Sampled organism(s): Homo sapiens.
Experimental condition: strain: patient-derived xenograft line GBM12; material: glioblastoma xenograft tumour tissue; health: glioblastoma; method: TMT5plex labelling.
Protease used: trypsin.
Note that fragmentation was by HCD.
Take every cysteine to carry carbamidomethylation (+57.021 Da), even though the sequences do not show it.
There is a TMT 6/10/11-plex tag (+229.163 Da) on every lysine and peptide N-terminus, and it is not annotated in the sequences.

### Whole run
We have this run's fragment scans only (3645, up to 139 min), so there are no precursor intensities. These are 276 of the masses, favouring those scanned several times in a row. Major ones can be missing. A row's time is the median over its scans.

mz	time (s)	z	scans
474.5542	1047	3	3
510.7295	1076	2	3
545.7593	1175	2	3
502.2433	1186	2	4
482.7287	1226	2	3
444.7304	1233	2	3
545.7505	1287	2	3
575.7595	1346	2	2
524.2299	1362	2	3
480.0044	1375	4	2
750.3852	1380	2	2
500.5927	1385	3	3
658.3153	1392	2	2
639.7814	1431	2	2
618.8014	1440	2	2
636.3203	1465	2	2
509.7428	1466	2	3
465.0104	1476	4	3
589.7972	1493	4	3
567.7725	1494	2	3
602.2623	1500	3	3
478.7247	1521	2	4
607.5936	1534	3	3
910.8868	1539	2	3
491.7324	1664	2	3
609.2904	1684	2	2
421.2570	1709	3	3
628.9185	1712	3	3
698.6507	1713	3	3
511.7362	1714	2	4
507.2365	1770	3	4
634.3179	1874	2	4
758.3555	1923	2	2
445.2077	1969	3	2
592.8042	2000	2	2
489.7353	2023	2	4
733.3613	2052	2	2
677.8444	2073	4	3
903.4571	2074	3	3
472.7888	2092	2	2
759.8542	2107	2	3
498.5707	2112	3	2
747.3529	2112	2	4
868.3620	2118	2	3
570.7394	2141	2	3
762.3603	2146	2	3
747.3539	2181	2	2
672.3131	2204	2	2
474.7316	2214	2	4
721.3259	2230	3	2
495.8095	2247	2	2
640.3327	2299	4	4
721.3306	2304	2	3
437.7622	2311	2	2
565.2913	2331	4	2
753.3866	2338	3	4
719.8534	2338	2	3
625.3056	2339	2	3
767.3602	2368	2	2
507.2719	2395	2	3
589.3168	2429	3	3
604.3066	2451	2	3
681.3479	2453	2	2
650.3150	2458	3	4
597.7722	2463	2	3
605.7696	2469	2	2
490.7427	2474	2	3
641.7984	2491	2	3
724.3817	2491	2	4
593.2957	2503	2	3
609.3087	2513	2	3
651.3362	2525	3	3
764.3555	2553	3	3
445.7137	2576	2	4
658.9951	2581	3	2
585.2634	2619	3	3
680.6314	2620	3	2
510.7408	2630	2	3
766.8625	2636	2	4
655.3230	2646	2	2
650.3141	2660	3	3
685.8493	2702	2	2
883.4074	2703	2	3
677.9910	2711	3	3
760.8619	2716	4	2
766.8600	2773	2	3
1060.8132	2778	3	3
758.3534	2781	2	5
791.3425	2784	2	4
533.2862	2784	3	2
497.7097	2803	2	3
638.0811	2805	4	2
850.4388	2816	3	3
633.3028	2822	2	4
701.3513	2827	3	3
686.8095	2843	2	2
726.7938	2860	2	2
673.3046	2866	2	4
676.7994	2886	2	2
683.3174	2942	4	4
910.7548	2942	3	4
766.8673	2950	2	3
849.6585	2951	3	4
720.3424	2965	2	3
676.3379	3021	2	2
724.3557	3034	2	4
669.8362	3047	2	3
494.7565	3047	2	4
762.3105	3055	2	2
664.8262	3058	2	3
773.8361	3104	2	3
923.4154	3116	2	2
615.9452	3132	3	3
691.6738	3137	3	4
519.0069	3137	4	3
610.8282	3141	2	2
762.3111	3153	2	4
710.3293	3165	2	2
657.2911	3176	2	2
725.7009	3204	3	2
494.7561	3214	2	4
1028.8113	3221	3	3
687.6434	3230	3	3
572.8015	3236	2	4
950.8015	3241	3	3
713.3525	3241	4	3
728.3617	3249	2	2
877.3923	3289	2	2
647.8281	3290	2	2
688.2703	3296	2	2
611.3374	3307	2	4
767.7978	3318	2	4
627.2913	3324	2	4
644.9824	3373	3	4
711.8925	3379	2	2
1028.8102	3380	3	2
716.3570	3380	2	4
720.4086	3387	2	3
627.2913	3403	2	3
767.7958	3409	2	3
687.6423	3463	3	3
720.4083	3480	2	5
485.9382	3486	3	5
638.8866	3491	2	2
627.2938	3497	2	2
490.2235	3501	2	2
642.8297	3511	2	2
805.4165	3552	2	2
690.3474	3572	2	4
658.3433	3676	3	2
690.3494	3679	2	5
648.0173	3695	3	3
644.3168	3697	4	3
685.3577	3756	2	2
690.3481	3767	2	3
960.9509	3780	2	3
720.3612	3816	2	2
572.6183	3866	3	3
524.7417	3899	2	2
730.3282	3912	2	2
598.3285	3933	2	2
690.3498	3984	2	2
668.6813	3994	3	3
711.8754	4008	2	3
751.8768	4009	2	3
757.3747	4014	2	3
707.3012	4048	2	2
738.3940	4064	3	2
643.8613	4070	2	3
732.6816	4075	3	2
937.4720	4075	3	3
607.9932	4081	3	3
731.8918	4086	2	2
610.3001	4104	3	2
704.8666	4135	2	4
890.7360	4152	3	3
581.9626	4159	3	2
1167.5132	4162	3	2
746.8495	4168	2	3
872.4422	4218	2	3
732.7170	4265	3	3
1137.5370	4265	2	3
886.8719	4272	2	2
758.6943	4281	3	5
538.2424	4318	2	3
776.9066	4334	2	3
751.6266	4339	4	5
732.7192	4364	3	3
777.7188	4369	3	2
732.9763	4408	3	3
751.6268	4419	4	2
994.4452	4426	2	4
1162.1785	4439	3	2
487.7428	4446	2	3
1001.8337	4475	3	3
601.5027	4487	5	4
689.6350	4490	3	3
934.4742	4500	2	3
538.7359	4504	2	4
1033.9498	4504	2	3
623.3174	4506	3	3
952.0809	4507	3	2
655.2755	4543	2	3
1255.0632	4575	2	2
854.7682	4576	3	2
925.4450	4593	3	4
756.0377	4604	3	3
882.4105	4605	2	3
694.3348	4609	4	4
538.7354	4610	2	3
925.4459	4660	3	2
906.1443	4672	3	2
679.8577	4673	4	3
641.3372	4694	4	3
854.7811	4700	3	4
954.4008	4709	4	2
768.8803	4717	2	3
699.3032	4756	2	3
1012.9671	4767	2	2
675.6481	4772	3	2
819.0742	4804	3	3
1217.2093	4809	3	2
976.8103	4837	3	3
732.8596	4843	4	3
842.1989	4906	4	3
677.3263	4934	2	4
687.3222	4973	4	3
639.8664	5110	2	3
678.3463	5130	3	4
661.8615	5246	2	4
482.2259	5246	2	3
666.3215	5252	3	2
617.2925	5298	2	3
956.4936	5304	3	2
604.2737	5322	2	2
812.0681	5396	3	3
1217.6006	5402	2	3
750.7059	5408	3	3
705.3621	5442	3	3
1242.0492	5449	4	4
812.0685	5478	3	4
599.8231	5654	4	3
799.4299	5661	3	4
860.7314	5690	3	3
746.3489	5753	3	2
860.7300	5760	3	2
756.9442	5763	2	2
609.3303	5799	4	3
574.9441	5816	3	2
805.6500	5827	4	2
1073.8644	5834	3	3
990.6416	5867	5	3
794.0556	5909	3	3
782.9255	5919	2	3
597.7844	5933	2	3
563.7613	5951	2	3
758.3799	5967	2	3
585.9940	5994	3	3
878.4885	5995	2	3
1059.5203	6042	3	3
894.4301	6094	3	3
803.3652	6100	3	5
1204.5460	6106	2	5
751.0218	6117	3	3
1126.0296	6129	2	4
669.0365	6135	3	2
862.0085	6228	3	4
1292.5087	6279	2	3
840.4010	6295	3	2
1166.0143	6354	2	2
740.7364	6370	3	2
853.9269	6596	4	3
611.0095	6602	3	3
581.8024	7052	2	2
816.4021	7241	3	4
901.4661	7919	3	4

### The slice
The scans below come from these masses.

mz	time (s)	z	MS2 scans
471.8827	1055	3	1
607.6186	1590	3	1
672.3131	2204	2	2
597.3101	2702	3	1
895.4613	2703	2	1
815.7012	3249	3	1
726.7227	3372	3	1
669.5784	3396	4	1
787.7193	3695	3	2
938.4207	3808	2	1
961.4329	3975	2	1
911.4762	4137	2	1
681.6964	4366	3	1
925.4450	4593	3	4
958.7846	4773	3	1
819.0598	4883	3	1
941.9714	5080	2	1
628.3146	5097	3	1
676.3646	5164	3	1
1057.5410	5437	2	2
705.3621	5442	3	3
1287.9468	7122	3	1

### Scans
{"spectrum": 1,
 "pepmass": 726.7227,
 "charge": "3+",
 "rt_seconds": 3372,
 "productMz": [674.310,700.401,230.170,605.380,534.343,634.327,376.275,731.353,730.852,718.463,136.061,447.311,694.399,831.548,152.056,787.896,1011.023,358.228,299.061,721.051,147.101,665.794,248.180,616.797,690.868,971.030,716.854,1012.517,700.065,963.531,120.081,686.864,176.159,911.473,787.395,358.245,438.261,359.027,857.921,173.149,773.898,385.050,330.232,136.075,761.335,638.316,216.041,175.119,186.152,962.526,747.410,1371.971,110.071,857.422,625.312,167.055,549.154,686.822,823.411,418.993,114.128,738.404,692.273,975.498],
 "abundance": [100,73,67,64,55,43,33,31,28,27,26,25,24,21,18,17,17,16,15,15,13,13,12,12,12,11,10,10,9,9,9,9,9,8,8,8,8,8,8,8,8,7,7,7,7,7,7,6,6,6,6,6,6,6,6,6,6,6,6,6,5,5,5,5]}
Ions assigned: 136.075 imm. Y, 216.041 imm. Y(ph), 230.170 intact tag, 330.232 a(1), 358.228 b(1), 358.245 b(2) 2+, 376.275 y(1), 438.261 b(3) 2+, 447.311 y(2), 534.343 y(3), 605.380 y(4), 616.797 b(5) 2+, 665.794 b(6)-NH3 2+, 674.310 b(6) 2+, 718.463 y(5), 721.051 precursor-NH3 3+, 730.852 b(7) 2+, 731.353 b(7) 2+ isotope, 787.395 b(8) 2+, 831.548 y(6), 857.422 b(10)-H2O 2+, 857.921 b(10)-NH3 2+
Sequence: QKCY(ph)NDLLASAK, probability 99%

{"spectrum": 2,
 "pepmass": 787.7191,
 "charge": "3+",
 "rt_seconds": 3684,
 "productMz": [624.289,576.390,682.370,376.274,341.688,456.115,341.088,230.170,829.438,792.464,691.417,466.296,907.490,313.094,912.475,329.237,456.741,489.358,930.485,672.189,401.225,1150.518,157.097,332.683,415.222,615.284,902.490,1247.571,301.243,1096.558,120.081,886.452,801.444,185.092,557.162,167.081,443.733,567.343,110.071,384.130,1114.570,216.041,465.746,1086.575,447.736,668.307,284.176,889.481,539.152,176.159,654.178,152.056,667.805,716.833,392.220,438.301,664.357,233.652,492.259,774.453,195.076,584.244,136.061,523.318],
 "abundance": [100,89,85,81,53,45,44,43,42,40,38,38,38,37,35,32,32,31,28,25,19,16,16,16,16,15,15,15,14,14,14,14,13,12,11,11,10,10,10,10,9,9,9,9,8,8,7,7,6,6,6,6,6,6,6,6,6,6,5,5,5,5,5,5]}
Ions assigned: 110.071 imm. H, 120.081 imm. F, 157.097 internal PS-CO, 167.081 internal PS-H2O, 185.092 internal PS, 216.041 imm. Y(ph), 230.170 intact tag, 233.652 b(2) 2+, 284.176 b(3) 2+, 301.243 a(1), 313.094 internal PY(ph)-CO, 329.237 b(1), 332.683 b(4)-H2O 2+, 341.088 internal PY(ph), 341.688 b(4) 2+, 376.274 y(1), 415.222 b(5) 2+, 438.301 a(2), 456.115 internal PY(ph)D, 456.741 b(6)-H2O 2+, 465.746 b(6) 2+, 466.296 b(2), 489.358 y(2), 557.162 internal PY(ph)DT, 567.343 b(3), 576.390 y(3), 615.284 y(8)-H2O 2+, 624.289 y(8) 2+, 664.357 b(4)-H2O, 667.805 y(9) 2+, 668.307 y(9) 2+ isotope, 672.189 internal PY(ph)DTD, 682.370 b(4), 691.417 y(4), 774.453 y(5)-H2O, 792.464 y(5), 801.444 a(5), 829.438 b(5), 889.481 y(6)-H2O, 902.490 a(6), 907.490 y(6), 912.475 b(6)-H2O, 930.485 b(6), 1086.575 a(8), 1096.558 b(8)-H2O, 1114.570 b(8), 1150.518 y(7), 1247.571 y(8)
Sequence: VHTDFTPSPY(ph)DTDSLK, probability 99%

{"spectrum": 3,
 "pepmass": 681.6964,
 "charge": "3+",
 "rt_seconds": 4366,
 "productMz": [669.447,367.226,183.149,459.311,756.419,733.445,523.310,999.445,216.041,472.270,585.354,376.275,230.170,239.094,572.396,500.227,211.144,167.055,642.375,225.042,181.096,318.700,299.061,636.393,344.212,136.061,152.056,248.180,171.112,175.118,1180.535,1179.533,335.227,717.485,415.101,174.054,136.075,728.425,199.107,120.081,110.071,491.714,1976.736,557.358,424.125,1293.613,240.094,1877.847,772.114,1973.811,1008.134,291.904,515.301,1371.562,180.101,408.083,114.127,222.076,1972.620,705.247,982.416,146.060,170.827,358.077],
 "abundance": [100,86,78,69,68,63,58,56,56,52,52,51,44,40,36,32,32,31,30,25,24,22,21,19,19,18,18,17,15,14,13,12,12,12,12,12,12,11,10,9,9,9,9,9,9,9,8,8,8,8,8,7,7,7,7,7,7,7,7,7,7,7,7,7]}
Ions assigned: 136.075 imm. Y, 171.112 internal LG, 181.096 internal PT-H2O, 183.149 internal LP-CO, 199.107 internal PT, 211.144 internal LP, 216.041 imm. Y(ph), 230.170 intact tag, 318.700 y(3) 2+, 335.227 y(4)-CH4SO 2+, 344.212 b(1), 358.077 internal NY(ph), 367.226 y(4) 2+, 376.275 y(1), 415.101 internal GNY(ph), 459.311 y(2)-CH4SO, 472.270 b(2), 523.310 y(2), 557.358 a(3), 572.396 y(3)-CH4SO, 585.354 b(3), 636.393 y(3), 642.375 b(4), 669.447 y(4)-CH4SO, 728.425 a(5), 733.445 y(4), 756.419 b(5), 982.416 b(6)-NH3, 999.445 b(6), 1179.533 b(8)-H2O, 1180.535 b(8)-H2O isotope, 1293.613 b(9)-NH3
Sequence: NQLGNY(ph)PTLPLM(ox)K, probability 99%

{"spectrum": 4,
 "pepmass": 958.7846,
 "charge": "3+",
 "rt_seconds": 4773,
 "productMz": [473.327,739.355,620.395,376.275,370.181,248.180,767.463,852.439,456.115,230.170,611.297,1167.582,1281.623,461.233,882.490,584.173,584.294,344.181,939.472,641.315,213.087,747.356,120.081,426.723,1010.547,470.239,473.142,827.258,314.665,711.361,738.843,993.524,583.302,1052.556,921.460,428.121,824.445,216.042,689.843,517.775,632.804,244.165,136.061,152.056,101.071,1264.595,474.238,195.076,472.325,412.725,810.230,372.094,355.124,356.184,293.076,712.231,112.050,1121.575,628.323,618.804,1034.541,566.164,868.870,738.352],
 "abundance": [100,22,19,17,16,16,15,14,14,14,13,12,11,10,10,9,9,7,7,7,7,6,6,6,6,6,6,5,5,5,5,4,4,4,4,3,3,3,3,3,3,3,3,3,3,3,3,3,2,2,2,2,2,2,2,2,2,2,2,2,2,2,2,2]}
Ions assigned: 461.233 b(6)-H2O 2+, 470.239 b(6) 2+, 517.775 b(7)-H2O 2+, 584.294 b(8) 2+, 632.804 b(9)-NH3 2+, 641.315 b(9) 2+, 921.460 b(6)-H2O, 939.472 b(6), 1034.541 b(7)-H2O, 1052.556 b(7), 1167.582 b(8), 1264.595 b(9)-NH3, 1281.623 b(9)
Sequence: HGTDLWIDNMS(ph)SAVPN(deam)HSPEK, probability 20%; else HGTDLWIDNMSSAVPNHS(ph)PEK picked at isotope +1, probability 15%

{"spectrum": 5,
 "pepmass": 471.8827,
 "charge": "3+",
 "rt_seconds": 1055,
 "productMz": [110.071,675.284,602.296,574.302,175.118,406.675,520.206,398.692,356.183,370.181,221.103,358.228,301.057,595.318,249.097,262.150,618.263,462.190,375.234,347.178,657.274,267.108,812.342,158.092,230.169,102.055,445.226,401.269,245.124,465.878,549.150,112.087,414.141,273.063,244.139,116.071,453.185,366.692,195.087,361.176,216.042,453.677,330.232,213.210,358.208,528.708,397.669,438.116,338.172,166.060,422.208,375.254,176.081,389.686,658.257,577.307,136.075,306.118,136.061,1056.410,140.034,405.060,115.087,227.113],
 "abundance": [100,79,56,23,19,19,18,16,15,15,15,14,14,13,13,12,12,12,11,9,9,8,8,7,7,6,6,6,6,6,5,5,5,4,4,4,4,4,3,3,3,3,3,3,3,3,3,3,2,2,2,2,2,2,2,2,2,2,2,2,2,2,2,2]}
Ions assigned: 102.055 imm. E, 110.071 imm. H, 112.087 imm. R-NH3, 136.075 imm. Y, 158.092 y(1)-NH3, 175.118 y(1), 195.087 internal HG, 216.042 imm. Y(ph), 230.169 intact tag, 244.139 y(2)-H2O, 245.124 y(2)-NH3, 249.097 internal EH-H2O, 262.150 y(2), 267.108 internal EH, 273.063 internal GY(ph)-CO, 301.057 internal GY(ph), 330.232 a(1), 358.208 y(3)-NH3, 358.228 b(1), 361.176 b(4)-H2O 2+, 370.181 b(4) 2+, 375.234 y(3), 389.686 b(5)-H2O 2+, 397.669 y(6)-H2O 2+, 398.692 b(5) 2+, 406.675 y(6) 2+, 414.141 internal GY(ph)I, 438.116 internal HGY(ph), 462.190 y(7)-H2O 2+, 465.878 precursor-H2O 3+, 520.206 b(6) 2+, 528.708 y(8) 2+, 574.302 a(3), 602.296 b(3), 618.263 y(4), 657.274 y(5)-H2O, 658.257 y(5)-NH3, 675.284 y(5), 812.342 y(6), 1056.410 y(8)
Sequence: QDEHGY(ph)ISR, probability 99%

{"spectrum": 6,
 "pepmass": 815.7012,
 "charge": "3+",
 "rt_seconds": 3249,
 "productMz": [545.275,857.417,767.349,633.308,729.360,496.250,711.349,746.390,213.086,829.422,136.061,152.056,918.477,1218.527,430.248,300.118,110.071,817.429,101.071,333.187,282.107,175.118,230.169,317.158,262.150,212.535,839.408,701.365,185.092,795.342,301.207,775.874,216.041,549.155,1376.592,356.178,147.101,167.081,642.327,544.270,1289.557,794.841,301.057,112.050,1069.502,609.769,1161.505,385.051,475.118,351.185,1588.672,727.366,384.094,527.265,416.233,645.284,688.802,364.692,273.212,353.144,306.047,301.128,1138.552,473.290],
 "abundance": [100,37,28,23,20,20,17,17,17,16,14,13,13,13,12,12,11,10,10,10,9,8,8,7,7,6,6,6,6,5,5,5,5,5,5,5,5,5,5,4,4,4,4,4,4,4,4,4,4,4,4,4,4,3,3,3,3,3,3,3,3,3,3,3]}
Ions assigned: 101.071 imm. Q, 110.071 imm. H, 167.081 internal PS-H2O, 175.118 y(1), 185.092 internal PS, 213.086 internal DP, 216.041 imm. Y(ph), 230.169 intact tag, 262.150 y(2), 273.212 a(1), 282.107 internal DPS-H2O, 300.118 internal DPS, 301.057 internal GY(ph), 301.128 internal HY, 301.207 b(1), 317.158 y(5) 2+, 333.187 y(3), 364.692 y(6)-H2O 2+, 430.248 b(2), 496.250 y(4), 527.265 b(3)-H2O, 545.275 b(3), 609.769 y(10) 2+, 633.308 y(5), 642.327 b(4), 645.284 y(11) 2+, 688.802 y(12) 2+, 701.365 a(5), 711.349 b(5)-H2O, 729.360 b(5), 746.390 y(6), 794.841 y(14) 2+, 795.342 y(14) 2+ isotope, 817.429 y(7), 829.422 a(6), 839.408 b(6)-H2O, 857.417 b(6), 918.477 y(8), 1069.502 b(8), 1161.505 y(9), 1218.527 y(10), 1289.557 y(11), 1376.592 y(12), 1588.672 y(14)
Sequence: AEDPSQPDSAGY(ph)TALHYASR, probability 99%

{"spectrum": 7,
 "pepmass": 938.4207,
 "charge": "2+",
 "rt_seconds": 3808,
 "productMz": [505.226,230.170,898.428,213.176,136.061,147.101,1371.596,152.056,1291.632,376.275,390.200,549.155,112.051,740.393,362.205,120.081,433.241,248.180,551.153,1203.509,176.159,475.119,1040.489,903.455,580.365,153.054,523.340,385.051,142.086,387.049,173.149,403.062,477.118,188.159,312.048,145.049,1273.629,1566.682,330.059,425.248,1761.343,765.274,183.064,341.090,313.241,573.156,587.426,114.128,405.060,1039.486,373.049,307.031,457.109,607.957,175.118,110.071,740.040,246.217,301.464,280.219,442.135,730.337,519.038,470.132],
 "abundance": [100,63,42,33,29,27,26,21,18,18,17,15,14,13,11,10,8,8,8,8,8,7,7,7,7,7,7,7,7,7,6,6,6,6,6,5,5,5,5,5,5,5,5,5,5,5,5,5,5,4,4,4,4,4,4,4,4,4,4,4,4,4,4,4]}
Ions assigned: 120.081 imm. F, 230.170 intact tag, 362.205 a(1), 376.275 y(1), 390.200 b(1), 505.226 b(2), 523.340 y(2), 580.365 y(3), 730.337 b(5), 740.393 y(4), 903.455 y(5), 1203.509 y(7), 1371.596 y(9)
Sequence: CDPAGY(ph)YCGFK, probability 85%

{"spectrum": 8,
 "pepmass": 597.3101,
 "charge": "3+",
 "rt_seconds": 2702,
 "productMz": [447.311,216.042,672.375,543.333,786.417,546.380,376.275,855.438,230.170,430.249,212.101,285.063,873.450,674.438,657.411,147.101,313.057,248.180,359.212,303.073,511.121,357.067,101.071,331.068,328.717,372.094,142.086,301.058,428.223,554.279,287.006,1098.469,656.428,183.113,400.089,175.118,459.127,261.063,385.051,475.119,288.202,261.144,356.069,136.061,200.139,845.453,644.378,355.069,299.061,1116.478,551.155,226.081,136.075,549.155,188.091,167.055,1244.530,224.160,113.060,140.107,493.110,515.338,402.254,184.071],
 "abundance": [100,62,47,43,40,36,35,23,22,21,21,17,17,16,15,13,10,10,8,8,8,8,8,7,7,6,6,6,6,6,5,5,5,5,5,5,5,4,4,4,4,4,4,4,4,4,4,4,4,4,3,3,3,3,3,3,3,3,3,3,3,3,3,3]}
Ions assigned: 101.071 imm. Q, 136.075 imm. Y, 216.042 imm. Y(ph), 224.160 y(2) 2+, 230.170 intact tag, 359.212 b(1), 376.275 y(1), 447.311 y(2), 546.380 y(3), 656.428 y(4)-H2O, 657.411 y(4)-NH3, 674.438 y(4), 845.453 a(6), 855.438 b(6)-H2O, 873.450 b(6), 1098.469 b(7)-H2O, 1116.478 b(7), 1244.530 b(8)
Sequence: ENSVDVY(ph)QVAK, probability 95%

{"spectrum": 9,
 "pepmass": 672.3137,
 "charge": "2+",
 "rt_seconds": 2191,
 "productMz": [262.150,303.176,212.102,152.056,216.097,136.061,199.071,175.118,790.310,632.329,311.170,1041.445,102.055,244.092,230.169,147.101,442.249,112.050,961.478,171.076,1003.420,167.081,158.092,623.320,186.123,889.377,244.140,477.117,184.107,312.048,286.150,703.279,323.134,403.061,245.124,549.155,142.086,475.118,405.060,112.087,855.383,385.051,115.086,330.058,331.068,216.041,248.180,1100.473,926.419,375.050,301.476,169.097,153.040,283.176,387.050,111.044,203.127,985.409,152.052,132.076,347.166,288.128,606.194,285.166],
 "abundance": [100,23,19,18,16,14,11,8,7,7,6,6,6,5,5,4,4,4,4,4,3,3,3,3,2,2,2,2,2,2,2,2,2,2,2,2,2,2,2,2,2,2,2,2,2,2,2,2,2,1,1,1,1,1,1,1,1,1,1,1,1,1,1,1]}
Ions assigned: 112.087 imm. R-NH3, 158.092 y(1)-NH3, 175.118 y(1), 216.041 imm. Y(ph), 230.169 intact tag, 245.124 y(4) 2+, 285.166 y(2)-H2O, 286.150 y(2)-NH3, 303.176 y(2), 442.249 b(2), 623.320 precursor-H3PO4 2+, 855.383 b(5), 926.419 b(6), 1041.445 b(7)
Sequence: PDY(ph)LGADQR, probability 99%

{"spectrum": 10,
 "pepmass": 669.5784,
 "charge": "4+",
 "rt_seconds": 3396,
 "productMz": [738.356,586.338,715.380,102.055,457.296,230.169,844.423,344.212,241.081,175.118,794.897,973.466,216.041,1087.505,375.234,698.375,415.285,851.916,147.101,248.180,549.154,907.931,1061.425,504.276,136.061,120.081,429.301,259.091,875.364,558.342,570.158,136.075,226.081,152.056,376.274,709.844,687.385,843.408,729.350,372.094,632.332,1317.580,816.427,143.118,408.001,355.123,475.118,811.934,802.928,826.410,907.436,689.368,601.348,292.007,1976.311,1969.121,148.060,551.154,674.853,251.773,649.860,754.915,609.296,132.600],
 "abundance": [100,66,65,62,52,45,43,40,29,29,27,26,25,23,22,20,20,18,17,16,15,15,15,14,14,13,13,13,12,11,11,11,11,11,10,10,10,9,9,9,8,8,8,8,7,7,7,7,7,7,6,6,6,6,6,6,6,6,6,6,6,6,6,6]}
Ions assigned: 102.055 imm. E, 136.075 imm. Y, 175.118 y(1), 216.041 imm. Y(ph), 230.169 intact tag, 241.081 internal EE-H2O, 259.091 internal EE, 344.212 b(1), 372.094 internal Y(ph)Q, 375.234 y(3), 415.285 internal GK, 429.301 a(2), 457.296 b(2), 504.276 y(4), 558.342 a(3), 586.338 b(3), 601.348 internal GKGE, 632.332 y(5), 687.385 a(4), 709.844 y(9) 2+, 715.380 b(4), 729.350 y(10)-H2O 2+, 738.356 y(10) 2+, 794.897 y(11) 2+, 816.427 a(5), 826.410 b(5)-H2O, 843.408 y(12)-NH3 2+, 844.423 b(5), 851.916 y(12) 2+, 875.364 y(6), 907.436 y(13)-H2O 2+, 907.931 y(13)-NH3 2+, 973.466 b(6), 1061.425 y(8), 1087.505 b(7)
Sequence: NLEEEENLGKGEY(ph)QESLR, probability 99%

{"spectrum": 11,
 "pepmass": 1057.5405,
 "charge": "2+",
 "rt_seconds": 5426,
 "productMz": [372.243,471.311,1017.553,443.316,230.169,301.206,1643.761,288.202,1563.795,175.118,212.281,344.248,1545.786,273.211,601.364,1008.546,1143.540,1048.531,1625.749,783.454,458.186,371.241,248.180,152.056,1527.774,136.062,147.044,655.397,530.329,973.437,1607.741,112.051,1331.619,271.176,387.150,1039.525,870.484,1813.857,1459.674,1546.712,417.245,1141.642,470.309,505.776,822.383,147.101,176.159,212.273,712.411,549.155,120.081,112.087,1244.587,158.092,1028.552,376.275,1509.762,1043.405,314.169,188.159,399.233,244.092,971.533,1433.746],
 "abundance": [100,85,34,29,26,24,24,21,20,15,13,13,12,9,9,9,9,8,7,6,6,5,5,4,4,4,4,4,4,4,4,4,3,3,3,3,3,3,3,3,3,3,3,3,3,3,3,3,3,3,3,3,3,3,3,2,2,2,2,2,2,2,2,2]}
Ions assigned: 112.087 imm. R-NH3, 158.092 y(1)-NH3, 175.118 y(1), 230.169 intact tag, 271.176 y(2)-NH3, 273.211 a(1), 288.202 y(2), 301.206 b(1), 314.169 internal EAL, 344.248 a(2), 372.243 b(2), 399.233 y(3)-H2O, 417.245 y(3), 443.316 a(3), 471.311 b(3), 530.329 y(4), 601.364 y(5), 655.397 b(5), 712.411 b(6), 783.454 b(7), 822.383 y(15) 2+, 870.484 b(8), 971.533 b(9), 973.437 y(7), 1008.546 precursor-H3PO4 2+, 1028.552 b(10), 1048.531 precursor-H2O 2+, 1141.642 b(11), 1143.540 y(9), 1244.587 y(10), 1331.619 y(11), 1459.674 y(13), 1546.712 y(14), 1625.749 y(15)-H2O, 1643.761 y(15), 1813.857 y(17)
Sequence: AAVPSGASTGIY(ph)EALELR, probability 99%

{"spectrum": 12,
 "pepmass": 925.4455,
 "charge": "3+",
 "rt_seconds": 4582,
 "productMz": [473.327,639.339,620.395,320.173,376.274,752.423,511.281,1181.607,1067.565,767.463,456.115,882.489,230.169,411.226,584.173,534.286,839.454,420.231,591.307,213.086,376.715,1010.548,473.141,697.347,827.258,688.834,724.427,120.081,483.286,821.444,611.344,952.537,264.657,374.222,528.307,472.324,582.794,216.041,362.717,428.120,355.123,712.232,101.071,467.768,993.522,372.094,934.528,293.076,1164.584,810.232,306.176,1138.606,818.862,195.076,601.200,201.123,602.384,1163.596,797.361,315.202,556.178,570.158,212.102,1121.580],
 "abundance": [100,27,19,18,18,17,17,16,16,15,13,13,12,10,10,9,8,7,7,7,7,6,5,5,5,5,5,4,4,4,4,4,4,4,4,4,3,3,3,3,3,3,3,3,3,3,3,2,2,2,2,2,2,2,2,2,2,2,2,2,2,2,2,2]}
Ions assigned: 101.071 imm. Q, 120.081 imm. F, 201.123 internal IS, 212.102 internal NP, 213.086 internal PD, 216.041 imm. Y(ph), 230.169 intact tag, 320.173 b(4) 2+, 372.094 internal Y(ph)Q, 374.222 b(2), 376.274 y(1), 376.715 b(5) 2+, 411.226 b(6)-H2O 2+, 420.231 b(6) 2+, 456.115 internal PDY(ph), 467.768 b(7)-H2O 2+, 473.327 y(2), 483.286 a(3), 511.281 b(3), 534.286 b(8) 2+, 570.158 internal NPDY(ph), 582.794 b(9)-NH3 2+, 584.173 internal PDY(ph)Q, 591.307 b(9) 2+, 602.384 y(3)-H2O, 611.344 a(4), 620.395 y(3), 639.339 b(4), 688.834 b(11)-NH3 2+, 697.347 b(11) 2+, 712.232 internal PDY(ph)QQ, 724.427 a(5), 752.423 b(5), 767.463 y(4), 797.361 y(10) 2+, 818.862 b(12) 2+, 821.444 b(6)-H2O, 827.258 internal PDY(ph)QQD, 839.454 b(6), 882.489 y(5), 934.528 b(7)-H2O, 952.537 b(7), 993.522 y(6)-NH3, 1010.548 y(6), 1067.565 b(8), 1121.580 y(7)-NH3, 1138.606 y(7), 1163.596 b(9)-H2O, 1164.584 b(9)-NH3, 1181.607 b(9)
Sequence: GSHQISLDNPDY(ph)QQDFFPK, probability 99%

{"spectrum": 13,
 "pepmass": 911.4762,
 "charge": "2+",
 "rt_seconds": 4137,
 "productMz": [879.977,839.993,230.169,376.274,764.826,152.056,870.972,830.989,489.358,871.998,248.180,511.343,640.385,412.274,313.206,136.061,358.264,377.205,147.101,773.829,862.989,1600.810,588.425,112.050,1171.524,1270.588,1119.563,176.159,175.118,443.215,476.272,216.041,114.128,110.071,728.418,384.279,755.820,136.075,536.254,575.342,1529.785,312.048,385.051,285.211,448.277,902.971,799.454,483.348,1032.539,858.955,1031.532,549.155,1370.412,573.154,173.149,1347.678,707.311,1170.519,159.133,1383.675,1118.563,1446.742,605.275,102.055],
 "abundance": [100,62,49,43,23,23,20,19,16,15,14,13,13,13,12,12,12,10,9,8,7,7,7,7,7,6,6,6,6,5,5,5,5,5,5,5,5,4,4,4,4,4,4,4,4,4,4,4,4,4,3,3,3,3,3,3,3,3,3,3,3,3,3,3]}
Ions assigned: 102.055 imm. E, 136.075 imm. Y, 216.041 imm. Y(ph), 230.169 intact tag, 358.264 y(1)-H2O, 376.274 y(1), 377.205 b(1), 412.274 b(2)-CH4SO, 448.277 a(2), 476.272 b(2), 489.358 y(2), 511.343 b(3)-CH4SO, 575.342 b(3), 588.425 y(3), 640.385 b(4)-CH4SO, 1031.532 y(6), 1032.539 y(6) isotope, 1118.563 y(7), 1170.519 b(8)-CH4SO
Sequence: M(ox)VVESAY(ph)EVIK, probability 98%

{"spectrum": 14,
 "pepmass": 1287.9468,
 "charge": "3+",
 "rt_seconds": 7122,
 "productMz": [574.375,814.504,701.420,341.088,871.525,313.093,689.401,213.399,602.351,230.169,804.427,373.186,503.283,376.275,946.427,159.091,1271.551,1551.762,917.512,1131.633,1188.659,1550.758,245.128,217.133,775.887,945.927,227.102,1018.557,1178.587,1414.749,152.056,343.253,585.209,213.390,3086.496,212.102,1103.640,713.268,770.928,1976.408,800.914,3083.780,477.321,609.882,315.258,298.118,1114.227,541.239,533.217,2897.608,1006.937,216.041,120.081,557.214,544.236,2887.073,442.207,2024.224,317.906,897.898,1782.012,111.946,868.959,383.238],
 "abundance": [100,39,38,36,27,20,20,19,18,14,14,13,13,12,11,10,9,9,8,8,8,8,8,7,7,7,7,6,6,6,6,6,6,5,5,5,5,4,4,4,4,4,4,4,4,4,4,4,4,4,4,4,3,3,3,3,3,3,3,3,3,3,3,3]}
Ions assigned: 120.081 imm. F, 159.091 imm. W, 212.102 internal NP, 216.041 imm. Y(ph), 217.133 internal PF-CO, 227.102 internal PE, 230.169 intact tag, 245.128 internal PF, 313.093 internal PY(ph)-CO, 315.258 a(1), 341.088 internal PY(ph), 343.253 b(1), 373.186 internal PFQ, 376.275 y(1), 477.321 y(2), 503.283 b(2), 533.217 internal PFQC, 541.239 internal PEWQ, 544.236 internal PYGPE, 574.375 y(3), 585.209 internal PY(ph)PF, 602.351 b(3), 689.401 y(4), 701.420 b(4), 713.268 internal PY(ph)PFQ, 775.887 y(11) 2+, 804.427 y(5), 814.504 b(5), 871.525 b(6), 917.512 y(6), 945.927 y(13) 2+, 946.427 y(13) 2+ isotope, 1018.557 y(7), 1103.640 a(8), 1131.633 b(8), 1178.587 y(8), 1188.659 b(9), 1414.749 b(11), 1550.758 y(11), 1551.762 y(11) isotope
Sequence: LCVVLGPYGPEWQENPY(ph)PFQCTIDDPTK, probability 99%

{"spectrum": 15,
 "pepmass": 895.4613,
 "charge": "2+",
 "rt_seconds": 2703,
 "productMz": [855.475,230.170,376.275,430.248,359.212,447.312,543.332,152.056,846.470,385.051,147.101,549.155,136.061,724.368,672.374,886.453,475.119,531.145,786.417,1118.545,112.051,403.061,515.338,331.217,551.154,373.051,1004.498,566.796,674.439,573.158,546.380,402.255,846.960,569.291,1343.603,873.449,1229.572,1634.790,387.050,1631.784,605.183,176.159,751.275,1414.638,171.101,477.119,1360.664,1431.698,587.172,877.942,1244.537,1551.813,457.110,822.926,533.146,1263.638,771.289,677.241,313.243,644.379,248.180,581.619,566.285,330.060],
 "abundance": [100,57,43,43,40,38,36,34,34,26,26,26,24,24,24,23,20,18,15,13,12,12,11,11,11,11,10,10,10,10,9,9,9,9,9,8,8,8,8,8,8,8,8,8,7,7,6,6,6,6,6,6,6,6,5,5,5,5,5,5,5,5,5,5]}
The same neutral mass as scan 8, at another charge and at about the same time. Shared peaks include that scan's b(1), b(6), b(8), y(1), y(2), y(3) and y(4).
Ions assigned: 230.170 intact tag, 331.217 a(1), 359.212 b(1), 376.275 y(1), 447.312 y(2), 546.380 y(3), 566.285 y(7) 2+, 674.439 y(4), 846.470 precursor-H3PO4 2+, 873.449 b(6), 886.453 precursor-H2O 2+, 1244.537 b(8), 1343.603 b(9), 1414.638 b(10), 1431.698 y(10)
Sequence: ENSVDVY(ph)QVAK, probability 99%

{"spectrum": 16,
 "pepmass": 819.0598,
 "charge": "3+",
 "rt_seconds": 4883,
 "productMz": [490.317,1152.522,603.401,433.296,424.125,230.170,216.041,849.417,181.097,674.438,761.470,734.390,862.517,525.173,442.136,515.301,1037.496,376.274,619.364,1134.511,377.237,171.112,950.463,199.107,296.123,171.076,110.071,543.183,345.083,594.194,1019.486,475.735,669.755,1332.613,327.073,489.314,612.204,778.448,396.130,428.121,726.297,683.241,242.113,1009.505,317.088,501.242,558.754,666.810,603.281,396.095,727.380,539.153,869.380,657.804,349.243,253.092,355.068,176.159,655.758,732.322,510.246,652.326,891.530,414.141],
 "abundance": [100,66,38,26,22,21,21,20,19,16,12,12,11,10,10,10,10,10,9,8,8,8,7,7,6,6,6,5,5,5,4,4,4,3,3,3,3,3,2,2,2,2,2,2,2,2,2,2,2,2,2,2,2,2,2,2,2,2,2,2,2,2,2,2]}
Ions assigned: 171.112 internal LG, 181.097 internal PT-H2O, 199.107 internal PT, 216.041 imm. Y(ph), 230.170 intact tag, 317.088 internal TY(ph)-CO, 327.073 internal TY(ph)-H2O, 345.083 internal TY(ph), 349.243 a(1), 376.274 y(1), 377.237 b(1), 424.125 internal PTY(ph)-H2O, 433.296 y(2), 442.136 internal PTY(ph), 490.317 b(2), 543.183 internal PTY(ph)T, 603.401 y(4), 619.364 b(3), 652.326 y(10) 2+, 674.438 y(5), 734.390 b(4), 761.470 y(6), 849.417 b(5), 862.517 y(7), 950.463 b(6), 1009.505 a(7), 1019.486 b(7)-H2O, 1037.496 b(7), 1134.511 b(8)-H2O, 1152.522 b(8), 1332.613 b(10)-H2O
Sequence: FLEDDTSDPTY(ph)TSALGGK, probability 60%; else FLEDDTSDPT(ph)YTSALGGK, probability 35%

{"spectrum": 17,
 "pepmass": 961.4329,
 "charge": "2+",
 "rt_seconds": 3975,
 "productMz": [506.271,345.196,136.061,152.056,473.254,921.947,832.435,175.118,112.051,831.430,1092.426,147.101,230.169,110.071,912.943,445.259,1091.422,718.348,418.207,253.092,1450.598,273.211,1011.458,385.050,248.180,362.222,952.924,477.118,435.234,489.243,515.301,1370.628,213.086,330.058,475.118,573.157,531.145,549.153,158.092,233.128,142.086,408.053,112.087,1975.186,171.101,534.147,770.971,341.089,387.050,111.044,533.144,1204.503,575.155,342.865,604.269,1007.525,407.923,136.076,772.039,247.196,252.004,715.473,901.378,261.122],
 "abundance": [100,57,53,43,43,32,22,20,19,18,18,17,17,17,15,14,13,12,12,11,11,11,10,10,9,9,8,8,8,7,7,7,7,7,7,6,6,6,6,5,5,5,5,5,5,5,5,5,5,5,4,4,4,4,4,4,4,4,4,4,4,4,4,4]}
Ions assigned: 112.087 imm. R-NH3, 136.076 imm. Y, 158.092 y(1)-NH3, 175.118 y(1), 213.086 internal PD, 230.169 intact tag, 233.128 internal PY-CO, 261.122 internal PY, 341.089 internal PY(ph), 345.196 b(1), 418.207 y(3)-NH3, 435.234 y(3), 445.259 a(2), 473.254 b(2), 489.243 y(4)-NH3, 506.271 y(4), 604.269 y(5)-NH3, 718.348 y(6), 831.430 y(7), 1091.422 b(6), 1092.426 b(6) isotope, 1204.503 b(7)
Sequence: DQPY(ph)YDIPDAPYR, probability 80%; else DQPYY(ph)DIPDAPYR, probability 20%

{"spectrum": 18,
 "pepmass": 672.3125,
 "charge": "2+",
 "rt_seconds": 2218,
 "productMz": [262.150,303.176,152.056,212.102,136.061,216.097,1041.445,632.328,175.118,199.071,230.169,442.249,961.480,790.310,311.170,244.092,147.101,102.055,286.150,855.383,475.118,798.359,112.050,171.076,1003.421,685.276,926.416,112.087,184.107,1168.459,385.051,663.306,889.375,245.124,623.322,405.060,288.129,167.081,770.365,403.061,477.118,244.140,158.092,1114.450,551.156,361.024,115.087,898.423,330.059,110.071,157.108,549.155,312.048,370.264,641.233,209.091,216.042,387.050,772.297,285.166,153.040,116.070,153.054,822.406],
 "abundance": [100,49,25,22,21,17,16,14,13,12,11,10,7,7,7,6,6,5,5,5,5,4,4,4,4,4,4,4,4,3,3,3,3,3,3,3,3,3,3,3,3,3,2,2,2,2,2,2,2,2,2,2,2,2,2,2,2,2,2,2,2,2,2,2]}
The same precursor as scan 9 and at about the same time. Shared peaks include that scan's b(2), b(5), b(6), b(7), y(1), y(2) and y(4) 2+.
Ions assigned: 112.087 imm. R-NH3, 157.108 y(1)-H2O, 158.092 y(1)-NH3, 175.118 y(1), 216.042 imm. Y(ph), 230.169 intact tag, 244.092 internal GAD, 245.124 y(4) 2+, 285.166 y(2)-H2O, 286.150 y(2)-NH3, 303.176 y(2), 442.249 b(2), 623.322 precursor-H3PO4 2+, 663.306 precursor-H2O 2+, 685.276 b(3), 770.365 a(4), 798.359 b(4), 855.383 b(5), 898.423 a(6), 926.416 b(6), 1041.445 b(7)
Sequence: PDY(ph)LGADQR, probability 99%

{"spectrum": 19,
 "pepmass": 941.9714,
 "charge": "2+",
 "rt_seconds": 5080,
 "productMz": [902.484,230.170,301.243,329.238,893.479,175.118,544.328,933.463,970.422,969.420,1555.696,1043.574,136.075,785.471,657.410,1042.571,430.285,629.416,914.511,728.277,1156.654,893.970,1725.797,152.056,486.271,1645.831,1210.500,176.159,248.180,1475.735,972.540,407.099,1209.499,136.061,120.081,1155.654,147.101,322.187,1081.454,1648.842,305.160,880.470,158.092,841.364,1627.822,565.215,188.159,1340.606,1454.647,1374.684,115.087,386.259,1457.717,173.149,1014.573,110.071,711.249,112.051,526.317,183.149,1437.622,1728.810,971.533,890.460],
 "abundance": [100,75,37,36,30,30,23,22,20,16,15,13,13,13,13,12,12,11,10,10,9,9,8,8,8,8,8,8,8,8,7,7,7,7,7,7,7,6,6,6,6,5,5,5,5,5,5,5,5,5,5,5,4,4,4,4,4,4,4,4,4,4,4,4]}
Ions assigned: 120.081 imm. F, 136.075 imm. Y, 158.092 y(1)-NH3, 175.118 y(1), 230.170 intact tag, 301.243 a(1), 305.160 y(2)-NH3, 322.187 y(2), 329.238 b(1), 407.099 internal YY(ph), 430.285 b(2), 526.317 b(3)-H2O, 544.328 b(3), 565.215 y(3), 629.416 a(4), 657.410 b(4), 711.249 y(4)-NH3, 728.277 y(4), 785.471 b(5), 841.364 y(5), 914.511 b(6), 969.420 y(7), 971.533 b(7), 1014.573 a(8), 1042.571 b(8), 1043.574 b(8) isotope, 1155.654 b(9), 1156.654 b(9) isotope, 1209.499 y(9)-NH3, 1210.500 y(9)-NH3 isotope
Sequence: VTNLQEGAIYY(ph)FR, probability 95%

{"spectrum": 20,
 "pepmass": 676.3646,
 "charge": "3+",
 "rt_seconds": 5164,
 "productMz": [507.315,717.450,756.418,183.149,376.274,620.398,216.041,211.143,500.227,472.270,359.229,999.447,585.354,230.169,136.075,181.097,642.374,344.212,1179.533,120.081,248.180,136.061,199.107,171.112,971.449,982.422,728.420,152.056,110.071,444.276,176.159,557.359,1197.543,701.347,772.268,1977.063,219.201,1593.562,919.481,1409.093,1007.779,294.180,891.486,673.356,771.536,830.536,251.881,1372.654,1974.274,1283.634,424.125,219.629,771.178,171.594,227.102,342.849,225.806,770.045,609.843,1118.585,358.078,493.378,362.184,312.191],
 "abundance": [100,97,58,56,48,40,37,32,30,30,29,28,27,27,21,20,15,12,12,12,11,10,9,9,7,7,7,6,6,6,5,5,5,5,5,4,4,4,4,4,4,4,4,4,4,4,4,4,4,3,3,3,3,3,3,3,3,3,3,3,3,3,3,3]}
Relative to scan 3, this peptide measures about 16.00 Da lighter. The peaks in common include scan 3's b(1), b(2), b(3), b(4), b(5), b(6) and y(1). Shifted by that mass, divided by the ion's charge: that scan's y(2) to 507.315, y(3) to 620.398, y(4) to 717.450, y(4) 2+ to 359.229.
Ions assigned: 136.075 imm. Y, 171.112 internal LG, 181.097 internal PT-H2O, 183.149 internal LP-CO, 199.107 internal PT, 211.143 internal LP, 216.041 imm. Y(ph), 230.169 intact tag, 294.180 internal PTL-H2O, 312.191 internal PTL, 344.212 b(1), 358.078 internal NY(ph), 359.229 y(4) 2+, 376.274 y(1), 444.276 a(2), 472.270 b(2), 507.315 y(2), 557.359 a(3), 585.354 b(3), 620.398 y(3), 642.374 b(4), 717.450 y(4), 728.420 a(5), 756.418 b(5), 830.536 y(5), 971.449 a(6), 982.422 b(6)-NH3, 999.447 b(6), 1179.533 b(8)-H2O, 1197.543 b(8)
Sequence: NQLGNY(ph)PTLPLMK, probability 99%

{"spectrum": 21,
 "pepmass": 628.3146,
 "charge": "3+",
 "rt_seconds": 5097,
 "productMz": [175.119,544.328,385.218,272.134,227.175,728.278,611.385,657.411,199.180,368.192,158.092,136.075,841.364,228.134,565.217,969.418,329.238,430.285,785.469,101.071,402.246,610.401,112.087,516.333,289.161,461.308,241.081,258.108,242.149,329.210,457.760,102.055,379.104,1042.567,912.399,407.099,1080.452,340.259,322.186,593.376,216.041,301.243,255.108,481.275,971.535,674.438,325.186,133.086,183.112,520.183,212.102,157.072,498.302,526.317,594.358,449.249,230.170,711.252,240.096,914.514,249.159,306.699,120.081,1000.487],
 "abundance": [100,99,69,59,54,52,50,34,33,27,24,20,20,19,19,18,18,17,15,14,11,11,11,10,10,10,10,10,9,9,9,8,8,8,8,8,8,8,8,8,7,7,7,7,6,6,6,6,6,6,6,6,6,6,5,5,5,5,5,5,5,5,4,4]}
Same neutral mass as scan 19, in a different charge state and at about the same time. Recurring here: scan 19's b(7), b(8), y(1), y(2), y(3), y(4), y(5) and y(7).
Ions assigned: 101.071 imm. Q, 102.055 imm. E, 112.087 imm. R-NH3, 120.081 imm. F, 136.075 imm. Y, 158.092 y(1)-NH3, 175.119 y(1), 216.041 imm. Y(ph), 228.134 internal NL, 230.170 intact tag, 240.096 internal QE-H2O, 242.149 internal LQ, 258.108 internal QE, 301.243 a(1), 322.186 y(2), 329.238 b(1), 379.104 internal YY(ph)-CO, 407.099 internal YY(ph), 430.285 b(2), 516.333 a(3), 520.183 internal IYY(ph), 526.317 b(3)-H2O, 544.328 b(3), 565.217 y(3), 657.411 b(4), 711.252 y(4)-NH3, 728.278 y(4), 785.469 b(5), 841.364 y(5), 912.399 y(6), 914.514 b(6), 969.418 y(7), 971.535 b(7), 1042.567 b(8), 1080.452 y(8)-H2O
Sequence: VTNLQEGAIYY(ph)FR, probability 95%

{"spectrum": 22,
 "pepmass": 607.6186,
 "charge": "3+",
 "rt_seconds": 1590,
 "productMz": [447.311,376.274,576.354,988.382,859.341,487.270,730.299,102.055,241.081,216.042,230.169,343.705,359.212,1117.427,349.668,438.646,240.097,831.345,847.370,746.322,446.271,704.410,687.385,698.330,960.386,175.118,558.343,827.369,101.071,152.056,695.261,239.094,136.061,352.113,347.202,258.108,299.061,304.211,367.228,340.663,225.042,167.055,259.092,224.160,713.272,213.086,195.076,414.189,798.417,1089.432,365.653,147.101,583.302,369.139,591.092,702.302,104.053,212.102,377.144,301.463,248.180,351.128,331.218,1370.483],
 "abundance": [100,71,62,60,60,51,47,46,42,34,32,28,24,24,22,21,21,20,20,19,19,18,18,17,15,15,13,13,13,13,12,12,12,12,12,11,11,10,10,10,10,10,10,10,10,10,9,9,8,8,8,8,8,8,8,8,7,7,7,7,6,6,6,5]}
Ions assigned: 101.071 imm. Q, 102.055 imm. E, 216.042 imm. Y(ph), 224.160 y(2) 2+, 230.169 intact tag, 240.097 internal EQ-H2O, 241.081 internal EE-H2O, 258.108 internal EQ, 259.092 internal EE, 331.218 a(1), 343.705 y(4)-H2O 2+, 359.212 b(1), 376.274 y(1), 447.311 y(2), 487.270 b(2), 558.343 y(3)-H2O, 576.354 y(3), 687.385 y(4)-NH3, 702.302 a(3), 704.410 y(4), 713.272 b(3)-NH3, 730.299 b(3), 831.345 a(4), 859.341 b(4), 960.386 a(5), 988.382 b(5), 1089.432 a(6), 1117.427 b(6)
Sequence: EQY(ph)EEEQEAK, probability 99%

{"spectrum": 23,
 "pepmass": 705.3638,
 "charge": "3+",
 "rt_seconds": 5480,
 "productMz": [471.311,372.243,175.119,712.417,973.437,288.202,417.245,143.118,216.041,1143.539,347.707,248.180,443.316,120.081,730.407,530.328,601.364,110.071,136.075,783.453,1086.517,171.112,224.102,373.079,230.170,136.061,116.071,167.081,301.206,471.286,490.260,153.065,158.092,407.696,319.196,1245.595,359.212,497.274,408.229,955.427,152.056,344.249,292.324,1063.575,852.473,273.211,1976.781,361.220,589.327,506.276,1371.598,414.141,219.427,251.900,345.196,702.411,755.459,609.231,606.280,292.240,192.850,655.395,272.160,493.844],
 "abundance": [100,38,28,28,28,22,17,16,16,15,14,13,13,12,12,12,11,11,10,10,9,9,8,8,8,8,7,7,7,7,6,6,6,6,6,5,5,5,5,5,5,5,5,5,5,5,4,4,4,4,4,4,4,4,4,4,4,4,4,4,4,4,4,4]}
The same neutral mass as scan 11, in a different charge state. Shared peaks include scan 11's b(7), y(1), y(2), y(3), y(4), y(5), y(7) and y(9).
Ions assigned: 136.075 imm. Y, 143.118 internal AV-CO, 158.092 y(1)-NH3, 171.112 internal AV, 175.119 y(1), 216.041 imm. Y(ph), 230.170 intact tag, 272.160 internal TGI, 273.211 a(1), 288.202 y(2), 301.206 b(1), 344.249 a(2), 372.243 b(2), 373.079 internal Y(ph)E, 414.141 internal GIY(ph), 417.245 y(3), 443.316 a(3), 471.311 b(3), 530.328 y(4), 601.364 y(5), 655.395 b(5), 712.417 b(6), 730.407 y(6), 755.459 a(7), 783.453 b(7), 852.473 b(8)-H2O, 955.427 y(7)-H2O, 973.437 y(7), 1086.517 y(8), 1143.539 y(9)
Sequence: AAVPSGASTGIY(ph)EALELR, probability 99%

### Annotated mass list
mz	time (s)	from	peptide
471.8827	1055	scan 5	QDEHGY(ph)ISR
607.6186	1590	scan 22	EQY(ph)EEEQEAK
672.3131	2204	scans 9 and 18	PDY(ph)LGADQR
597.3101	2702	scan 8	ENSVDVY(ph)QVAK
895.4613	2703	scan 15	ENSVDVY(ph)QVAK
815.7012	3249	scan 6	AEDPSQPDSAGY(ph)TALHYASR
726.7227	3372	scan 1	QKCY(ph)NDLLASAK
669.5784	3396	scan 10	NLEEEENLGKGEY(ph)QESLR
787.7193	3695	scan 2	VHTDFTPSPY(ph)DTDSLK
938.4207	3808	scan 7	CDPAGY(ph)YCGFK
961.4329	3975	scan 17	DQPY(ph)YDIPDAPYR (site uncertain)
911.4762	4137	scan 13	M(ox)VVESAY(ph)EVIK
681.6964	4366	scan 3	NQLGNY(ph)PTLPLM(ox)K
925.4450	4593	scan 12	GSHQISLDNPDY(ph)QQDFFPK
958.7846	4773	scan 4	HGTDLWIDNMS(ph)SAVPN(deam)HSPEK (only a guess)
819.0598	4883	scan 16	FLEDDTSDPTY(ph)TSALGGK (site uncertain)
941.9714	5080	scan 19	VTNLQEGAIYY(ph)FR
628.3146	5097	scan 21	VTNLQEGAIYY(ph)FR
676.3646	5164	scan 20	NQLGNY(ph)PTLPLMK
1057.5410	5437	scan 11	AAVPSGASTGIY(ph)EALELR
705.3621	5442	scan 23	AAVPSGASTGIY(ph)EALELR
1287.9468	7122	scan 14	LCVVLGPYGPEWQENPY(ph)PFQCTIDDPTK